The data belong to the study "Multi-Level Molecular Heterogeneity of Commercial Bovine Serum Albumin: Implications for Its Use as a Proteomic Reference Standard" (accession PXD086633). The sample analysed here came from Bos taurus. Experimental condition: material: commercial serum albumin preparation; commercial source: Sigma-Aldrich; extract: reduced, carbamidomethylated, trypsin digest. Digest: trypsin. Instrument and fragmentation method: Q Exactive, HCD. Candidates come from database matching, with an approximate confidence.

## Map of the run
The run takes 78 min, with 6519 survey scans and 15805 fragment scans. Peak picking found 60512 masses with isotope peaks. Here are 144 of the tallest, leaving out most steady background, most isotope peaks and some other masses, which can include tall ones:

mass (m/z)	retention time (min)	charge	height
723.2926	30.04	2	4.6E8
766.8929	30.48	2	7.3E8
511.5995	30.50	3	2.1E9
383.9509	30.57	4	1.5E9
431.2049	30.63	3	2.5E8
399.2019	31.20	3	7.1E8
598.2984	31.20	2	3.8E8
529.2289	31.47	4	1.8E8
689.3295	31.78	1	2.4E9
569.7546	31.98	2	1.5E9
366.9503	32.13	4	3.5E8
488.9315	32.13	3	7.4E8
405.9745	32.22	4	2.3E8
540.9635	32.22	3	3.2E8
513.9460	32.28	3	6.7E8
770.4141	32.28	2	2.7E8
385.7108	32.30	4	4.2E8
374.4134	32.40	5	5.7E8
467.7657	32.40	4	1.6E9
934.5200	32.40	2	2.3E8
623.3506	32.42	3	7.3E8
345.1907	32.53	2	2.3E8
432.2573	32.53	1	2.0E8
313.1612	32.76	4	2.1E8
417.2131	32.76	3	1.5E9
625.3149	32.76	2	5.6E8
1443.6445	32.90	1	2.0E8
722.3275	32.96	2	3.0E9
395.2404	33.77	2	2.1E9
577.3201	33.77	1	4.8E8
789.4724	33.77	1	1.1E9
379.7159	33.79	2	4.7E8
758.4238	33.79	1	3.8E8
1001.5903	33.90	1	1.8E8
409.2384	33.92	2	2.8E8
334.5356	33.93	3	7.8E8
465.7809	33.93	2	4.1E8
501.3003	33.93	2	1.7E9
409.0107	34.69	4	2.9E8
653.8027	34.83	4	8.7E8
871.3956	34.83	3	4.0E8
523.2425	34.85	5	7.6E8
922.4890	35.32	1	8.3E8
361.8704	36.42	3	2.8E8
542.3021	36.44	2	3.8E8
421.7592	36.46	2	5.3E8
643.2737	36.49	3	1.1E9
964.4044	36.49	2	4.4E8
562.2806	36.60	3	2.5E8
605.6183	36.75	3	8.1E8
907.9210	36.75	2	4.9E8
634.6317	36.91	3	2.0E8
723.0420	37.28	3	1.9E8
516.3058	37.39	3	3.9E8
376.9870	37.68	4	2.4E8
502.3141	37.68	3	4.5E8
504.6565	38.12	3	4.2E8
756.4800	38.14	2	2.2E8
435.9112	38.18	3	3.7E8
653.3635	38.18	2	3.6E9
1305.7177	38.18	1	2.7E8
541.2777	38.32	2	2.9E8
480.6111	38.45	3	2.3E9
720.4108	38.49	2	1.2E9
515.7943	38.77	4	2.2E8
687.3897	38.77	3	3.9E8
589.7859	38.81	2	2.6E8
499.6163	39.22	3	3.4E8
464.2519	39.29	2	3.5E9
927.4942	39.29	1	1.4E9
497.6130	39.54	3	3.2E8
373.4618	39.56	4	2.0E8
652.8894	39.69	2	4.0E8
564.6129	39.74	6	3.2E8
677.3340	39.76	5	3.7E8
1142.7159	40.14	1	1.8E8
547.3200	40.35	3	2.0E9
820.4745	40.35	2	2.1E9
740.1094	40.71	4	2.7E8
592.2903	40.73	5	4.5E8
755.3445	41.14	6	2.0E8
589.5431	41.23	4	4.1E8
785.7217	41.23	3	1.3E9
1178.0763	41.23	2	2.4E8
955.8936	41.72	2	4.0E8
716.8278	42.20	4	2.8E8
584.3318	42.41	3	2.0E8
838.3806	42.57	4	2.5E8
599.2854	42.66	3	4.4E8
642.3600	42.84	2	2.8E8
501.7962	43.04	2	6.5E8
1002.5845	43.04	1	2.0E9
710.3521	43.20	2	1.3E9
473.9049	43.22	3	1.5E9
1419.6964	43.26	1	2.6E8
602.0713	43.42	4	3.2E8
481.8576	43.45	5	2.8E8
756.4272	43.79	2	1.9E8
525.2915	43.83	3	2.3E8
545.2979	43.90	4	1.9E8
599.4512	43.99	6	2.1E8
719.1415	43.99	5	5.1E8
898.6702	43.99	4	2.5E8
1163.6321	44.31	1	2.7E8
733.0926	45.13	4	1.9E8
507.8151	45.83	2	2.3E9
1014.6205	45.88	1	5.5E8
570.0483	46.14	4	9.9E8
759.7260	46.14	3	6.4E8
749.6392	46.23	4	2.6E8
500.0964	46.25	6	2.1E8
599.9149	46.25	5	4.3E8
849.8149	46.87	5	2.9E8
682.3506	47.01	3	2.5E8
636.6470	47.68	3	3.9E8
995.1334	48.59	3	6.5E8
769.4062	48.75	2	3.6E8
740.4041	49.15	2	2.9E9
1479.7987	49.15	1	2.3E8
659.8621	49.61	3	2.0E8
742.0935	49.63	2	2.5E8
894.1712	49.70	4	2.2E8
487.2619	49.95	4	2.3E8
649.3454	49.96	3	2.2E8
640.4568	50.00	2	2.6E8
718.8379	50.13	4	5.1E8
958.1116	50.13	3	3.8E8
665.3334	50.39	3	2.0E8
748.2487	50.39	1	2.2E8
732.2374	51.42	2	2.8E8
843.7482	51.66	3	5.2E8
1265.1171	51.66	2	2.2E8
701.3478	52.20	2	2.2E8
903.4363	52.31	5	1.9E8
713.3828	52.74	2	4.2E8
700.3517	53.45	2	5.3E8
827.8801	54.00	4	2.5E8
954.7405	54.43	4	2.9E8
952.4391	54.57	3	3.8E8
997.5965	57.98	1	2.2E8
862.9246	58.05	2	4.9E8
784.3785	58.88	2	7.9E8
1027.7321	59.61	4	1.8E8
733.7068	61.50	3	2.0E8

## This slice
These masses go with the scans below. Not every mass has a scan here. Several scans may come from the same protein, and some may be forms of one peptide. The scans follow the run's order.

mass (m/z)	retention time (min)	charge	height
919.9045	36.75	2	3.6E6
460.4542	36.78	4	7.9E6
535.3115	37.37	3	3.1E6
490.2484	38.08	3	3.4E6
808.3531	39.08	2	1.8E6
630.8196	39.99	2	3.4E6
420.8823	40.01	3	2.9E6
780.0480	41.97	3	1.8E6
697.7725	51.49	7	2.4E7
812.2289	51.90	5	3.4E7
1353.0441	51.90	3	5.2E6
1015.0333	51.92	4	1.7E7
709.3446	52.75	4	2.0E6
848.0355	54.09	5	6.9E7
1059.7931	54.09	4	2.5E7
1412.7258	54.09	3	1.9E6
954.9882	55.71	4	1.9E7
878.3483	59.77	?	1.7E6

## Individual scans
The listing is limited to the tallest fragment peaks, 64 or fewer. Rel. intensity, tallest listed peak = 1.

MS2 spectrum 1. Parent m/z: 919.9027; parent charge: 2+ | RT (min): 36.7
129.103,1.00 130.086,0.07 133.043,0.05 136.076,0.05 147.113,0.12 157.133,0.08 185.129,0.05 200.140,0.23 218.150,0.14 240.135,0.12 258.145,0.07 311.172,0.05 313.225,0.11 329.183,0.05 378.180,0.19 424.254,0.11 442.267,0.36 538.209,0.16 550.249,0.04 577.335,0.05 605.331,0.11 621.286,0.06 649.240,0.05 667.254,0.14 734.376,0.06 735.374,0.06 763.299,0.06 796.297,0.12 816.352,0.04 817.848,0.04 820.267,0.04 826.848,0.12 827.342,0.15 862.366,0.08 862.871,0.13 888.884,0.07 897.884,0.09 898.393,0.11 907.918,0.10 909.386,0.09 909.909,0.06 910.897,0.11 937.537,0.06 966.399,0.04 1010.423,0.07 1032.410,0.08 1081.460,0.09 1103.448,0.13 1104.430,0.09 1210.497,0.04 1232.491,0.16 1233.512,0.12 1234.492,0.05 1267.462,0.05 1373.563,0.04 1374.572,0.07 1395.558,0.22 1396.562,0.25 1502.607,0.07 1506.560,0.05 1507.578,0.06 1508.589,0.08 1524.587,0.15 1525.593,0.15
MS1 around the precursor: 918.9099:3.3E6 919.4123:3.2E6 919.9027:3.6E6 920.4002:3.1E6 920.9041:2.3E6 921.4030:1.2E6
Ion assignments: y1 = 147.11; y2 = 218.15; y3 = 378.18; y4 = 538.21; y5 = 667.25; y6 = 796.30; y7 = 909.39; y8 = 1010.42; y9 = 1081.46; y10 = 1210.50; y11 = 1373.56; b2 = 185.13; b3 = 313.23; y1-H2O = 129.10; y1-NH3 = 130.09; y2-H2O = 200.14; y5-H2O = 649.24; y12-H2O = 1508.59; a2 = 157.13; parent-H2O++ = 910.90; imm C(cam) = 133.04; imm Y = 136.08; y11 13C = 1374.57
Peptide call: LAKEYEATLEEC[Carbamidomethyl]C[Carbamidomethyl]AK with an aluminium ion in place of three protons (+23.958 Da) (unlocalised) - good

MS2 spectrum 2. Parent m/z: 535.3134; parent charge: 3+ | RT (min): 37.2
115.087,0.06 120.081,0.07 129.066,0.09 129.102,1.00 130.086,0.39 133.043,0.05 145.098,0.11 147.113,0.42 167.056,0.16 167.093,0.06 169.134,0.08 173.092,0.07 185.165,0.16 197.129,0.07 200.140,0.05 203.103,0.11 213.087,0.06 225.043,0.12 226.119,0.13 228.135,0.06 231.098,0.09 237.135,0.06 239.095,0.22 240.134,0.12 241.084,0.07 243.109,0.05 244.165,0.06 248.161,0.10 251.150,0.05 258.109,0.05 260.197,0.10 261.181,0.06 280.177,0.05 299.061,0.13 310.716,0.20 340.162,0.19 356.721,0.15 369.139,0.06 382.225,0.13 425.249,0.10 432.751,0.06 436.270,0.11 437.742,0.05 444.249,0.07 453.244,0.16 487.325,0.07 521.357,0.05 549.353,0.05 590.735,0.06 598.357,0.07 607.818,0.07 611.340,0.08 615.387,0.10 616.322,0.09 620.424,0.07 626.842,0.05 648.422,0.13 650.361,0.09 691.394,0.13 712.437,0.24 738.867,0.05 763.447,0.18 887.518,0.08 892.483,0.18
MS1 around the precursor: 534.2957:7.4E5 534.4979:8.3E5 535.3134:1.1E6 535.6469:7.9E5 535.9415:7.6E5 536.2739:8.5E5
Ion assignments: y1 = 147.11; y2 = 260.20; y4 = 487.33; y4++ = 244.17; y5 = 615.39; y6 = 712.44; y6++ = 356.72; b3 = 436.27; b4 = 549.35; b5 = 648.42; b6 = 763.45; b6++ = 382.23; b7 = 892.48; b10++ = 616.32; y1-H2O = 129.10; y1-NH3 = 130.09; y5-NH3 = 598.36; b7-H2O++ = 437.74; b10-NH3++ = 607.82; a4 = 521.36; a5 = 620.42; int PQN = 340.16; int PQNL = 453.24
Peptide call: LKH[Carbamidomethyl]LVDEPQNLIK - speculative or [Carbamidomethyl]-LKHLVDEPQNLIK - speculative or LK[Carbamidomethyl]HLVDEPQNLIK - speculative
The peaks do not settle the modification site.

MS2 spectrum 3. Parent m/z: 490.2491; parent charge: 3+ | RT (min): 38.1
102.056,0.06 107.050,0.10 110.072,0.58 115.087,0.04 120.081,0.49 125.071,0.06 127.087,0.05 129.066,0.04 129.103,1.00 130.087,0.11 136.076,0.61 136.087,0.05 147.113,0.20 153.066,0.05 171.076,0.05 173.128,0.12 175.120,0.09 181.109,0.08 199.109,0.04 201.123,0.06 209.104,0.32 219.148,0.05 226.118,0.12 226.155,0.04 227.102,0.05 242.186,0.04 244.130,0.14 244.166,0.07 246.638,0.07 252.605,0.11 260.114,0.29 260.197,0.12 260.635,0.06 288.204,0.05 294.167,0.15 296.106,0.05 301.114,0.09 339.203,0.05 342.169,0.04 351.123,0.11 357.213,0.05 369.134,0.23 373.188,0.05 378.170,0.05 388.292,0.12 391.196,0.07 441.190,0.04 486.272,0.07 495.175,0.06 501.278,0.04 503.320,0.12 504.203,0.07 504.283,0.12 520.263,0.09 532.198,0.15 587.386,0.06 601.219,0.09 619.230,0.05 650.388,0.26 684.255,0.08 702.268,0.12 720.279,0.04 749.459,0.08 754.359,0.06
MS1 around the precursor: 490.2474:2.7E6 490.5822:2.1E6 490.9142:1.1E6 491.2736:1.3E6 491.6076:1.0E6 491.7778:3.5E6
Ion assignments: y1 = 147.11; y2 = 260.20; y3 = 388.29; y4 = 503.32; y5 = 650.39; y6 = 749.46; b2 = 209.10; b3 = 369.13; b4 = 532.20; b5 = 619.23; b6 = 720.28; y1-H2O = 129.10; y1-NH3 = 130.09; y2-H2O = 242.19; b3-H2O = 351.12; b5-H2O = 601.22; b5-H2O++ = 301.11; b6-H2O = 702.27; a2 = 181.11; a4 = 504.20; int TV-CO = 173.13; int TV = 201.12; int DK = 244.13; int DKL = 357.21; int FDK = 391.20; int FDKL = 504.28; imm H = 110.07; imm F = 120.08; imm Y = 136.08
Peptide call: HAC[Carbamidomethyl]YSTVFDKLK - firm

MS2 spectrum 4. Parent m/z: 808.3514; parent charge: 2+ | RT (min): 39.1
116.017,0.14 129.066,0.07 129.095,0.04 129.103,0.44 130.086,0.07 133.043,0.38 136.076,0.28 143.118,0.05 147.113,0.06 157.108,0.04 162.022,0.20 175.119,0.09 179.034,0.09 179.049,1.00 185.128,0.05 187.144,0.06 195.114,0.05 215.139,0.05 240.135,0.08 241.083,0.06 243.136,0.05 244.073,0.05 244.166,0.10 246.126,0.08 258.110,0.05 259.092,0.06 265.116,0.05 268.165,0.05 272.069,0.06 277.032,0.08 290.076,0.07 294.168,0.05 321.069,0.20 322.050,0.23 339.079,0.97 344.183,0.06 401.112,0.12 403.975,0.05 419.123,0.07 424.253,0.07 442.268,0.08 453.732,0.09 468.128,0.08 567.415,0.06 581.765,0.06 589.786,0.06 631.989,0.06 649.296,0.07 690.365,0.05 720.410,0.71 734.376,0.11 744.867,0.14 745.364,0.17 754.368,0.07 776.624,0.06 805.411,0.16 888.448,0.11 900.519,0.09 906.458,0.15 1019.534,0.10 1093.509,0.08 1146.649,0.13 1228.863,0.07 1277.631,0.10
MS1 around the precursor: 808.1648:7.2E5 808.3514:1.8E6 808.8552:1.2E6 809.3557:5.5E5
Ion assignments: y1 = 179.05; y2 = 339.08; y3 = 468.13; b2 = 185.13; b4 = 442.27; b6 = 734.38; b7 = 805.41; b8 = 906.46; b8++ = 453.73; b9 = 1019.53; b11 = 1277.63; y2-H2O = 321.07; b4-H2O = 424.25; b8-H2O = 888.45; int TLE = 344.18; int EEC[Carbamidomethyl]-H2O = 401.11; int EEC[Carbamidomethyl] = 419.12; imm C(cam) = 133.04; imm Y = 136.08
Peptide call: LAKEYEATLEEC[Carbamidomethyl]C[Carbamidomethyl] - firm

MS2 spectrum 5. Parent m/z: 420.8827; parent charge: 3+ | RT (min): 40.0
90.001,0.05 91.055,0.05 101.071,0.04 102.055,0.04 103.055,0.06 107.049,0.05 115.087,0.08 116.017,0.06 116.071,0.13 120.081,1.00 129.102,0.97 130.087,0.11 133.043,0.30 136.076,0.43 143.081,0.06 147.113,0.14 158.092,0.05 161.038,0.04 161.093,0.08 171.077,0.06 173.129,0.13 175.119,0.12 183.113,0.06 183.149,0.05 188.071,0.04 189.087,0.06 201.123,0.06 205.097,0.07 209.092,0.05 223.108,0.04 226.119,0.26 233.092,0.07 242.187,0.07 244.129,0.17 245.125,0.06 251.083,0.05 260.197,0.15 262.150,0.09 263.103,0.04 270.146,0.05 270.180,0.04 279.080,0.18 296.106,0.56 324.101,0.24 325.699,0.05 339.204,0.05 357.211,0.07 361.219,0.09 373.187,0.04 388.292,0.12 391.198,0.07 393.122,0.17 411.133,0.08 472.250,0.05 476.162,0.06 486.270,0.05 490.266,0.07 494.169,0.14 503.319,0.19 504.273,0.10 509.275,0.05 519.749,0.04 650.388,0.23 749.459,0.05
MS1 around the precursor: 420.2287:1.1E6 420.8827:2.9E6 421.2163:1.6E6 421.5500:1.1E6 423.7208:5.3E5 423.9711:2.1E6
Compared with scan 3, the neutral mass is about 208.10 Da lighter. The peaks in common include that scan's y1, y2, y3, y4, y5 and y6. Shifted by that mass: that scan's b4 to 324.10 (b2 here), b5 to 411.13 (b3 here).
Ion assignments: y1 = 147.11; y2 = 260.20; y3 = 388.29; y4 = 503.32; y5 = 650.39; y5++ = 325.70; y6 = 749.46; b2 = 324.10; b3 = 411.13; y1-H2O = 129.10; y1-NH3 = 130.09; y2-H2O = 242.19; b3-H2O = 393.12; b4-H2O = 494.17; a1 = 133.04; a2 = 296.11; int ST-CO = 161.09; int ST-H2O = 171.08; int TV-CO = 173.13; int TV-H2O = 183.11; int ST = 189.09; int TV = 201.12; int DK = 244.13; int FD = 263.10; int DKL = 357.21; int FDK = 391.20; int VFDK = 490.27; imm F = 120.08; imm Y = 136.08
Peptide call: C[Carbamidomethyl]YSTVFDKLK - firm

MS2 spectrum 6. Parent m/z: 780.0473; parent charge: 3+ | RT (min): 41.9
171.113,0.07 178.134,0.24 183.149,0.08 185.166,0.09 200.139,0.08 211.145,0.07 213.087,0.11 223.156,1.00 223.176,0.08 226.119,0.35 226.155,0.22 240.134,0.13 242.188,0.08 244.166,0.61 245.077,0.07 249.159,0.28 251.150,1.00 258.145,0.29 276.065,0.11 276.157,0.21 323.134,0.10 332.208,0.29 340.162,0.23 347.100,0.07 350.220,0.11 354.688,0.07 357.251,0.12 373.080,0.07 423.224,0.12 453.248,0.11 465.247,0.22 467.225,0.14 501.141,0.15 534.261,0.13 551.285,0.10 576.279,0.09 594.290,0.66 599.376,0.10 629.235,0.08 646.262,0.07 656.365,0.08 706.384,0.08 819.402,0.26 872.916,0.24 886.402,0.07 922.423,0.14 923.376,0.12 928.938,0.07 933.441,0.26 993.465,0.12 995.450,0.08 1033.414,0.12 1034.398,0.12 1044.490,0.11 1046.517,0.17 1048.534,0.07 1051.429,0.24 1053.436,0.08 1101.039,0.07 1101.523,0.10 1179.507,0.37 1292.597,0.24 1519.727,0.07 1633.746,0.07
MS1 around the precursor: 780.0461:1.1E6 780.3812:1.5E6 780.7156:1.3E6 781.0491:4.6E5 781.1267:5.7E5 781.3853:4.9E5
Ion assignments: y2 = 276.16; y3 = 423.22; y4 = 551.29; y8 = 1051.43; y9 = 1179.51; y10 = 1292.60; y12 = 1519.73; y14++ = 872.92; y17++ = 1044.49; y18++ = 1101.04; b2 = 251.15; b3 = 350.22; b4 = 465.25; b5 = 594.29; b7 = 819.40; b8 = 933.44; b8++ = 467.23; b9 = 1046.52; y2-H2O = 258.15; y4-NH3 = 534.26; y8-H2O = 1033.41; y8-NH3 = 1034.40; y15-NH3++ = 928.94; b3-H2O = 332.21; b5-H2O = 576.28; a2 = 223.16; int PQ = 226.12; int IK = 242.19; int DE = 245.08; int C[Carbamidomethyl]D = 276.07; int PQN = 340.16; int N[Ammonia-loss]C[Carbamidomethyl]D = 373.08; int PQNL = 453.25; int QN[Ammonia-loss]C[Carbamidomethyl]D = 501.14
Peptide call: HLVDEPQNLIKQN[Ammonia-loss]C[Carbamidomethyl]DQFEK - tentative or HLVDEPQNLIKQ[Ammonia-loss]NC[Carbamidomethyl]DQFEK - speculative
The peaks do not settle the modification site.

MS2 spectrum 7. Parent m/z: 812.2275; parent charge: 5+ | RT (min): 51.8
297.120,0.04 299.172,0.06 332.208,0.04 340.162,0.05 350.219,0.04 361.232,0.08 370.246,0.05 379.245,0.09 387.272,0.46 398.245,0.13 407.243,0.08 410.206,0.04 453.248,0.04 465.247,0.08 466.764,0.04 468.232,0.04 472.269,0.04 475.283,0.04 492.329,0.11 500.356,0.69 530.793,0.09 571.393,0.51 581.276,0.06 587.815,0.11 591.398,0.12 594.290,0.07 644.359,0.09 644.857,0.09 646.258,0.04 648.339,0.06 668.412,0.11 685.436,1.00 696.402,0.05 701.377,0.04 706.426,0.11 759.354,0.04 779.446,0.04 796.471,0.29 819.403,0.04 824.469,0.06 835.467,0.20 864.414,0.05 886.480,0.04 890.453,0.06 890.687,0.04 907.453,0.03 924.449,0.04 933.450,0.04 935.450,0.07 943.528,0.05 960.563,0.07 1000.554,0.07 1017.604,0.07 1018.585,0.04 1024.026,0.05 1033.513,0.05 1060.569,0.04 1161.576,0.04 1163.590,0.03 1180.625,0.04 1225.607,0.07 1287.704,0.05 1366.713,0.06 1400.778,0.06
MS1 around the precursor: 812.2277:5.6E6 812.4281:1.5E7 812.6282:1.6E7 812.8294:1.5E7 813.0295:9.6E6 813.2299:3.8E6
Ion assignments: y3 = 387.27; y4 = 500.36; y5 = 571.39; y6 = 685.44; y8 = 960.56; y12 = 1366.71; b3 = 379.25; b4 = 492.33; b5 = 591.40; b6 = 706.43; b7 = 835.47; b8++ = 466.76; b9 = 1060.57; b9++ = 530.79; b10++ = 587.82; b11 = 1287.70; b11++ = 644.36; b12 = 1400.78; b20++ = 1225.61; y3-NH3 = 370.25; y6-NH3 = 668.41; y7-NH3 = 796.47; y8-NH3 = 943.53; y8-NH3++ = 472.27; y9-NH3 = 1000.55; b3-H2O = 361.23; int NAL = 299.17; int PQN = 340.16; int HLV = 350.22; int PQNL = 453.25; int HLVD = 465.25; b11++ 13C = 644.86
Peptide call: LKHLVDEPQNLIKQNC[Carbamidomethyl]DQFEKLGEYGFQNALIVR - firm

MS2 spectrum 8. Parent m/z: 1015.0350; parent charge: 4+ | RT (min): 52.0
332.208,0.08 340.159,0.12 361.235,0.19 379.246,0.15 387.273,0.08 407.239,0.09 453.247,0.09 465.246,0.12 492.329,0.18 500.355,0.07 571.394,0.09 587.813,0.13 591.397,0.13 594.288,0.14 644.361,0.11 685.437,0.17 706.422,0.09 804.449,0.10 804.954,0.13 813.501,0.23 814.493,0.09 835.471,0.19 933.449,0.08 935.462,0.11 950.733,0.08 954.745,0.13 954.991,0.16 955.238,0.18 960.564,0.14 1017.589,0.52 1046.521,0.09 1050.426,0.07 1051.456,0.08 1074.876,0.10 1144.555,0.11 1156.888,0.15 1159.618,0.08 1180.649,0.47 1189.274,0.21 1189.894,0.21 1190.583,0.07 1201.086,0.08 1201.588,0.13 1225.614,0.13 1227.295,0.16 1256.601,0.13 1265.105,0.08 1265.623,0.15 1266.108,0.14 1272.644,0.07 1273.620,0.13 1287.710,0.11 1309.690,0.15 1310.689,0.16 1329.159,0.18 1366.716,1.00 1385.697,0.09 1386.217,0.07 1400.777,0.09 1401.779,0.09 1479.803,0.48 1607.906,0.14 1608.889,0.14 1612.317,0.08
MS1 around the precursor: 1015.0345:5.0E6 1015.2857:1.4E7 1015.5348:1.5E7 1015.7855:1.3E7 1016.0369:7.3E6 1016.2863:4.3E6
The same neutral mass as scan 7, in a different charge state and at about the same time. Shared peaks include that scan's b12, b20++, y3, y4, y5, y6, y8 and y12.
Ion assignments: y3 = 387.27; y4 = 500.36; y5 = 571.39; y6 = 685.44; y7 = 813.50; y8 = 960.56; y9 = 1017.59; y10 = 1180.65; y11 = 1309.69; y12 = 1366.72; y13 = 1479.80; y14 = 1607.91; y14++ = 804.45; y20++ = 1201.09; y21++ = 1265.11; y22++ = 1329.16; y23++ = 1385.70; y27+++ = 1074.88; y30+++ = 1189.27; y32+++ = 1272.64; b3 = 379.25; b4 = 492.33; b5 = 591.40; b6 = 706.42; b7 = 835.47; b10++ = 587.81; b11 = 1287.71; b11++ = 644.36; b12 = 1400.78; b20++ = 1225.61; y21-NH3++ = 1256.60; b3-H2O = 361.24; int PQNL = 453.25; int HLVD = 465.25; y14++ 13C = 804.95; y20++ 13C = 1201.59; y11 13C = 1310.69; b12 13C = 1401.78
Peptide call: LKHLVDEPQNLIKQNC[Carbamidomethyl]DQFEKLGEYGFQNALIVR - firm

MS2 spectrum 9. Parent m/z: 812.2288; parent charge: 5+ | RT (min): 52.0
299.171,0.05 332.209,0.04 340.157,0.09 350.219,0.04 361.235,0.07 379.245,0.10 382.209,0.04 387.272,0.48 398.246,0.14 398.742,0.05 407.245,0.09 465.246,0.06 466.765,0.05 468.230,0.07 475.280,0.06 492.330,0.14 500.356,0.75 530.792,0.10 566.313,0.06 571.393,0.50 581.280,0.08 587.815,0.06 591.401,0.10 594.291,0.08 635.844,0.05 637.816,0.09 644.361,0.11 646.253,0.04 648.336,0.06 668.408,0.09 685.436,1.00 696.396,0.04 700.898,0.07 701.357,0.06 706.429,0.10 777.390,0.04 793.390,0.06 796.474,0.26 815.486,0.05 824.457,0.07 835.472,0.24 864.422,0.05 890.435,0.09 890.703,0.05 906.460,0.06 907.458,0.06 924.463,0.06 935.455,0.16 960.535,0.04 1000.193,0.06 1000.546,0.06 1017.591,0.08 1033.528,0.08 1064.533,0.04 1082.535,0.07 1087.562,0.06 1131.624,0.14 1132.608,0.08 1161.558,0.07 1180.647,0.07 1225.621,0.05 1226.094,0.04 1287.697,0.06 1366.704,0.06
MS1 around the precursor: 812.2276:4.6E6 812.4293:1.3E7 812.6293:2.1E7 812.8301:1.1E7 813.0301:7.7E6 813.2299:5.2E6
The same neutral mass as scan 8, at another charge and at about the same time. The peaks in common include that scan's b20++, y3, y4, y5, y6, y9, y10 and y12.
Ion assignments: y3 = 387.27; y4 = 500.36; y5 = 571.39; y6 = 685.44; y7++ = 407.25; y9 = 1017.59; y10 = 1180.65; y12 = 1366.70; b3 = 379.25; b4 = 492.33; b5 = 591.40; b6 = 706.43; b7 = 835.47; b8++ = 466.77; b9++ = 530.79; b10++ = 587.82; b11 = 1287.70; b11++ = 644.36; b12++ = 700.90; b18++ = 1087.56; b20++ = 1225.62; y6-NH3 = 668.41; y7-NH3 = 796.47; y7-NH3++ = 398.74; y9-NH3 = 1000.55; b3-H2O = 361.24; b11-NH3++ = 635.84; int NAL = 299.17; int HLV = 350.22; int HLVD = 465.25
Peptide call: LKHLVDEPQNLIKQNC[Carbamidomethyl]DQFEKLGEYGFQNALIVR - firm

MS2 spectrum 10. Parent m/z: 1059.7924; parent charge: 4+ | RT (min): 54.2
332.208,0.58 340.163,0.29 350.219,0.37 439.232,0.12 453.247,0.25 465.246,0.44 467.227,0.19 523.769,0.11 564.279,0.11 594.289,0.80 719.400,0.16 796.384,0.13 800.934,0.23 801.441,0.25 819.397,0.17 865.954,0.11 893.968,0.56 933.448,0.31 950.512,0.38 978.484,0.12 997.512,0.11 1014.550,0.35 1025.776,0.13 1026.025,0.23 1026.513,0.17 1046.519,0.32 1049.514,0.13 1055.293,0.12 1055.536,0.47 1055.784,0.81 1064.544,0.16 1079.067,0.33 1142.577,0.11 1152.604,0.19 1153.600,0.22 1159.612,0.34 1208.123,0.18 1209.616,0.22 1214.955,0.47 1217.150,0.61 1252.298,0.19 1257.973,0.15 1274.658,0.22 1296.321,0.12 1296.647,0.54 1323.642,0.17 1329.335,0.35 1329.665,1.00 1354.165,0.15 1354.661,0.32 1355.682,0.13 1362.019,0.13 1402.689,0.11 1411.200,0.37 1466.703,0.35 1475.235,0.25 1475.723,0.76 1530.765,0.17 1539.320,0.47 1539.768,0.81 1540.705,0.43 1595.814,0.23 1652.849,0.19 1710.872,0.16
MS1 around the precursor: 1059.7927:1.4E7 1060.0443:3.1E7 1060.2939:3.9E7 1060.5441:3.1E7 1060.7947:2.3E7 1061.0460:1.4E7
Ion assignments: y3 = 439.23; y12++ = 719.40; y13++ = 800.93; y15++ = 893.97; y16++ = 950.51; y17++ = 1014.55; y18++ = 1079.07; y19++ = 1152.60; y22++ = 1354.17; y23++ = 1411.20; y24++ = 1475.24; y25+++ = 1026.51; y26++ = 1595.81; y30+++ = 1214.96; y31+++ = 1257.97; y32+++ = 1296.32; y33+++ = 1329.34; b3 = 350.22; b4 = 465.25; b5 = 594.29; b7 = 819.40; b8 = 933.45; b8++ = 467.23; b9 = 1046.52; b9++ = 523.77; b10 = 1159.61; b34+++ = 1354.66; y20-NH3++ = 1208.12; y23-NH3++ = 1402.69; y24-NH3++ = 1466.70; y25-NH3++ = 1530.77; b3-H2O = 332.21; b10-NH3 = 1142.58; parent-H2O++++ = 1055.29; parent-NH3++++ = 1055.54; int PQN = 340.16; int PQNL = 453.25; y13++ 13C = 801.44; parent-NH3++++ 13C = 1055.78; y33+++ 13C = 1329.67
Peptide call: HLVDEPQNLIKQNC[Carbamidomethyl]DQFEKLGEYGFQNALIVRYTR - firm

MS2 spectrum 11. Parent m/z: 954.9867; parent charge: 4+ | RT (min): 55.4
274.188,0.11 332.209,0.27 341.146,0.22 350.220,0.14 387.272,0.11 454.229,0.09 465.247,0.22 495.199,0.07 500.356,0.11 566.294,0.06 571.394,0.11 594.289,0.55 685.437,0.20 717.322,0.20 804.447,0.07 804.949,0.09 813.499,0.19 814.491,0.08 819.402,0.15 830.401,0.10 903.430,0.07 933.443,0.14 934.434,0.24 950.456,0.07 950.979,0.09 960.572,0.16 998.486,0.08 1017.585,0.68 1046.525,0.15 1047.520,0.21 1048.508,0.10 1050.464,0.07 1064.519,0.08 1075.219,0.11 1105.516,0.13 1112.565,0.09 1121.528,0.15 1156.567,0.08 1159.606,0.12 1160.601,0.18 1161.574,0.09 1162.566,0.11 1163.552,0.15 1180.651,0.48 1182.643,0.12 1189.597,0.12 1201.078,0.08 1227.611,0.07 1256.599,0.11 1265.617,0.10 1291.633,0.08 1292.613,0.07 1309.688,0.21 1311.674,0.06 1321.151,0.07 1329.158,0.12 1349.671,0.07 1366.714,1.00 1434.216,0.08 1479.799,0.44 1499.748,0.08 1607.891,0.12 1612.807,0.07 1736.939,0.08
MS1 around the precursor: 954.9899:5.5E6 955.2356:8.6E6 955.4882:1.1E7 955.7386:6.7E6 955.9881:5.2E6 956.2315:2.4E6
Ion assignments: y2 = 274.19; y3 = 387.27; y4 = 500.36; y5 = 571.39; y6 = 685.44; y7 = 813.50; y8 = 960.57; y9 = 1017.59; y10 = 1180.65; y11 = 1309.69; y12 = 1366.71; y13 = 1479.80; y14 = 1607.89; y14++ = 804.45; y15 = 1736.94; y20++ = 1201.08; y22++ = 1329.16; y25++ = 1499.75; y27+++ = 1075.22; y29+++ = 1156.57; y30+++ = 1189.60; b3 = 350.22; b4 = 465.25; b5 = 594.29; b7 = 819.40; b8 = 934.43; b9 = 1047.52; b10 = 1160.60; b15++ = 903.43; b18++ = 1105.52; y12-NH3 = 1349.67; y21-NH3++ = 1256.60; b3-H2O = 332.21; a5 = 566.29; int PQN[Deamidated] = 341.15; int PQN[Deamidated]L = 454.23; y14++ 13C = 804.95
Peptide call: HLVDEPQN[Deamidated]LIKQNC[Carbamidomethyl]DQFEKLGEYGFQNALIVR - speculative or HLVDEPQNLIKQ[Deamidated]NC[Carbamidomethyl]DQFEKLGEYGFQNALIVR - speculative or HLVDEPQNLIKQN[Deamidated]C[Carbamidomethyl]DQFEKLGEYGFQNALIVR - speculative
The peaks do not settle the modification site.

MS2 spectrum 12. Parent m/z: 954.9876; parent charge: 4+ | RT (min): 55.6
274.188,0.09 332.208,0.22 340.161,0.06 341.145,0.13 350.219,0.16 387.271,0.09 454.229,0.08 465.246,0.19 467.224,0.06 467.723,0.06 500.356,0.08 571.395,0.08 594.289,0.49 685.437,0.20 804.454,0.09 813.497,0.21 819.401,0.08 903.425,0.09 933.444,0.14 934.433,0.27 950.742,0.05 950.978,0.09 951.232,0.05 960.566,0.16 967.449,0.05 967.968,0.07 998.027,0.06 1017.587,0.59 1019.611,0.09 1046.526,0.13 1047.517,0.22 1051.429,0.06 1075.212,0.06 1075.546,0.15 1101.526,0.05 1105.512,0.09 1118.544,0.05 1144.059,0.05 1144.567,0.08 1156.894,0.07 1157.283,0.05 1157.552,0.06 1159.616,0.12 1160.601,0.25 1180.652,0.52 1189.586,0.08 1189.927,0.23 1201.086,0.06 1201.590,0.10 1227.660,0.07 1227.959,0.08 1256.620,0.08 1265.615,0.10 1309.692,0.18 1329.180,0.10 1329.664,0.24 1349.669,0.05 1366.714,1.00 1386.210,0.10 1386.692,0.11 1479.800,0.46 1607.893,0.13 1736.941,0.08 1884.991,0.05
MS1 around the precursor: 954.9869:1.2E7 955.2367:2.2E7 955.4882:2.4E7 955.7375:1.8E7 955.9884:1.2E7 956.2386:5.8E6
Relative to scan 7, this peptide measures about 240.18 Da lighter. The peaks in common include that scan's y3, y4, y5, y6, y8 and y12. Moved by the same mass, divided by the ion's charge: scan 7's b20++ to 1105.51 (b18++ here).
Ion assignments: y2 = 274.19; y3 = 387.27; y4 = 500.36; y5 = 571.40; y6 = 685.44; y7 = 813.50; y8 = 960.57; y9 = 1017.59; y10 = 1180.65; y11 = 1309.69; y12 = 1366.71; y13 = 1479.80; y14 = 1607.89; y14++ = 804.45; y15 = 1736.94; y19++ = 1144.06; y20++ = 1201.09; y21++ = 1265.62; y22++ = 1329.66; y23++ = 1386.21; y27+++ = 1075.21; y30+++ = 1189.59; b3 = 350.22; b4 = 465.25; b5 = 594.29; b7 = 819.40; b8 = 933.44; b8++ = 467.22; b9 = 1046.53; b10 = 1159.62; b15++ = 903.43; b16++ = 967.45; b18++ = 1105.51; y17-NH3++ = 998.03; b3-H2O = 332.21; int PQN = 340.16; b8++ 13C = 467.72; y27+++ 13C = 1075.55; y19++ 13C = 1144.57; y30+++ 13C = 1189.93; y20++ 13C = 1201.59
Peptide call: HLVDEPQNLIKQ[Deamidated]NC[Carbamidomethyl]DQFEKLGEYGFQNALIVR - tentative or HLVDEPQNLIKQN[Deamidated]C[Carbamidomethyl]DQFEKLGEYGFQNALIVR - tentative
The peaks do not settle the modification site.

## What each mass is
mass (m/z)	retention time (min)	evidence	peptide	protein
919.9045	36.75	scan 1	LAKEYEATLEEC[Carbamidomethyl]C[Carbamidomethyl]AK and an aluminium ion in place of three protons (+23.958 Da), position not fixed by the fragments	ALB
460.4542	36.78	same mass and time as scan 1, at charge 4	LAKEYEATLEEC[Carbamidomethyl]C[Carbamidomethyl]AK + an aluminium ion in place of three protons (+23.958 Da) (site open)	ALB
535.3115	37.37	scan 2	LKH[Carbamidomethyl]LVDEPQNLIK (only a guess)	ALB, if the peptide is right
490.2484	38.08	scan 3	HAC[Carbamidomethyl]YSTVFDKLK	ALB
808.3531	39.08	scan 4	LAKEYEATLEEC[Carbamidomethyl]C[Carbamidomethyl]	ALB
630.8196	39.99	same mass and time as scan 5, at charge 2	C[Carbamidomethyl]YSTVFDKLK	ALB
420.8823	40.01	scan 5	C[Carbamidomethyl]YSTVFDKLK	ALB
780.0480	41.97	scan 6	HLVDEPQNLIKQN[Ammonia-loss]C[Carbamidomethyl]DQFEK (uncertain)	ALB, if the peptide is right
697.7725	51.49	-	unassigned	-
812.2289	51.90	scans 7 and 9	LKHLVDEPQNLIKQNC[Carbamidomethyl]DQFEKLGEYGFQNALIVR	ALB
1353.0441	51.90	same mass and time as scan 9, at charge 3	LKHLVDEPQNLIKQNC[Carbamidomethyl]DQFEKLGEYGFQNALIVR	ALB
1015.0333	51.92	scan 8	LKHLVDEPQNLIKQNC[Carbamidomethyl]DQFEKLGEYGFQNALIVR	ALB
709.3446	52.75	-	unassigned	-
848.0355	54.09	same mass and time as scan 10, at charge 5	HLVDEPQNLIKQNC[Carbamidomethyl]DQFEKLGEYGFQNALIVRYTR	ALB
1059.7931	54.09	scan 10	HLVDEPQNLIKQNC[Carbamidomethyl]DQFEKLGEYGFQNALIVRYTR	ALB
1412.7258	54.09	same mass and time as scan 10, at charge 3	HLVDEPQNLIKQNC[Carbamidomethyl]DQFEKLGEYGFQNALIVRYTR	ALB
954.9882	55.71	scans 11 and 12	HLVDEPQNLIKQ[Deamidated]NC[Carbamidomethyl]DQFEKLGEYGFQNALIVR (site uncertain)	ALB
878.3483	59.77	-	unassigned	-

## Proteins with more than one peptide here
- Scans 1, 3, 4, 5, 7, 8, 9, 10, 11 and 12: 7 peptides of Albumin (ALB, P02769). These scans cover residues 372-386 and 390-436 of its 607 residues. Scans 2 and 6 may belong here too.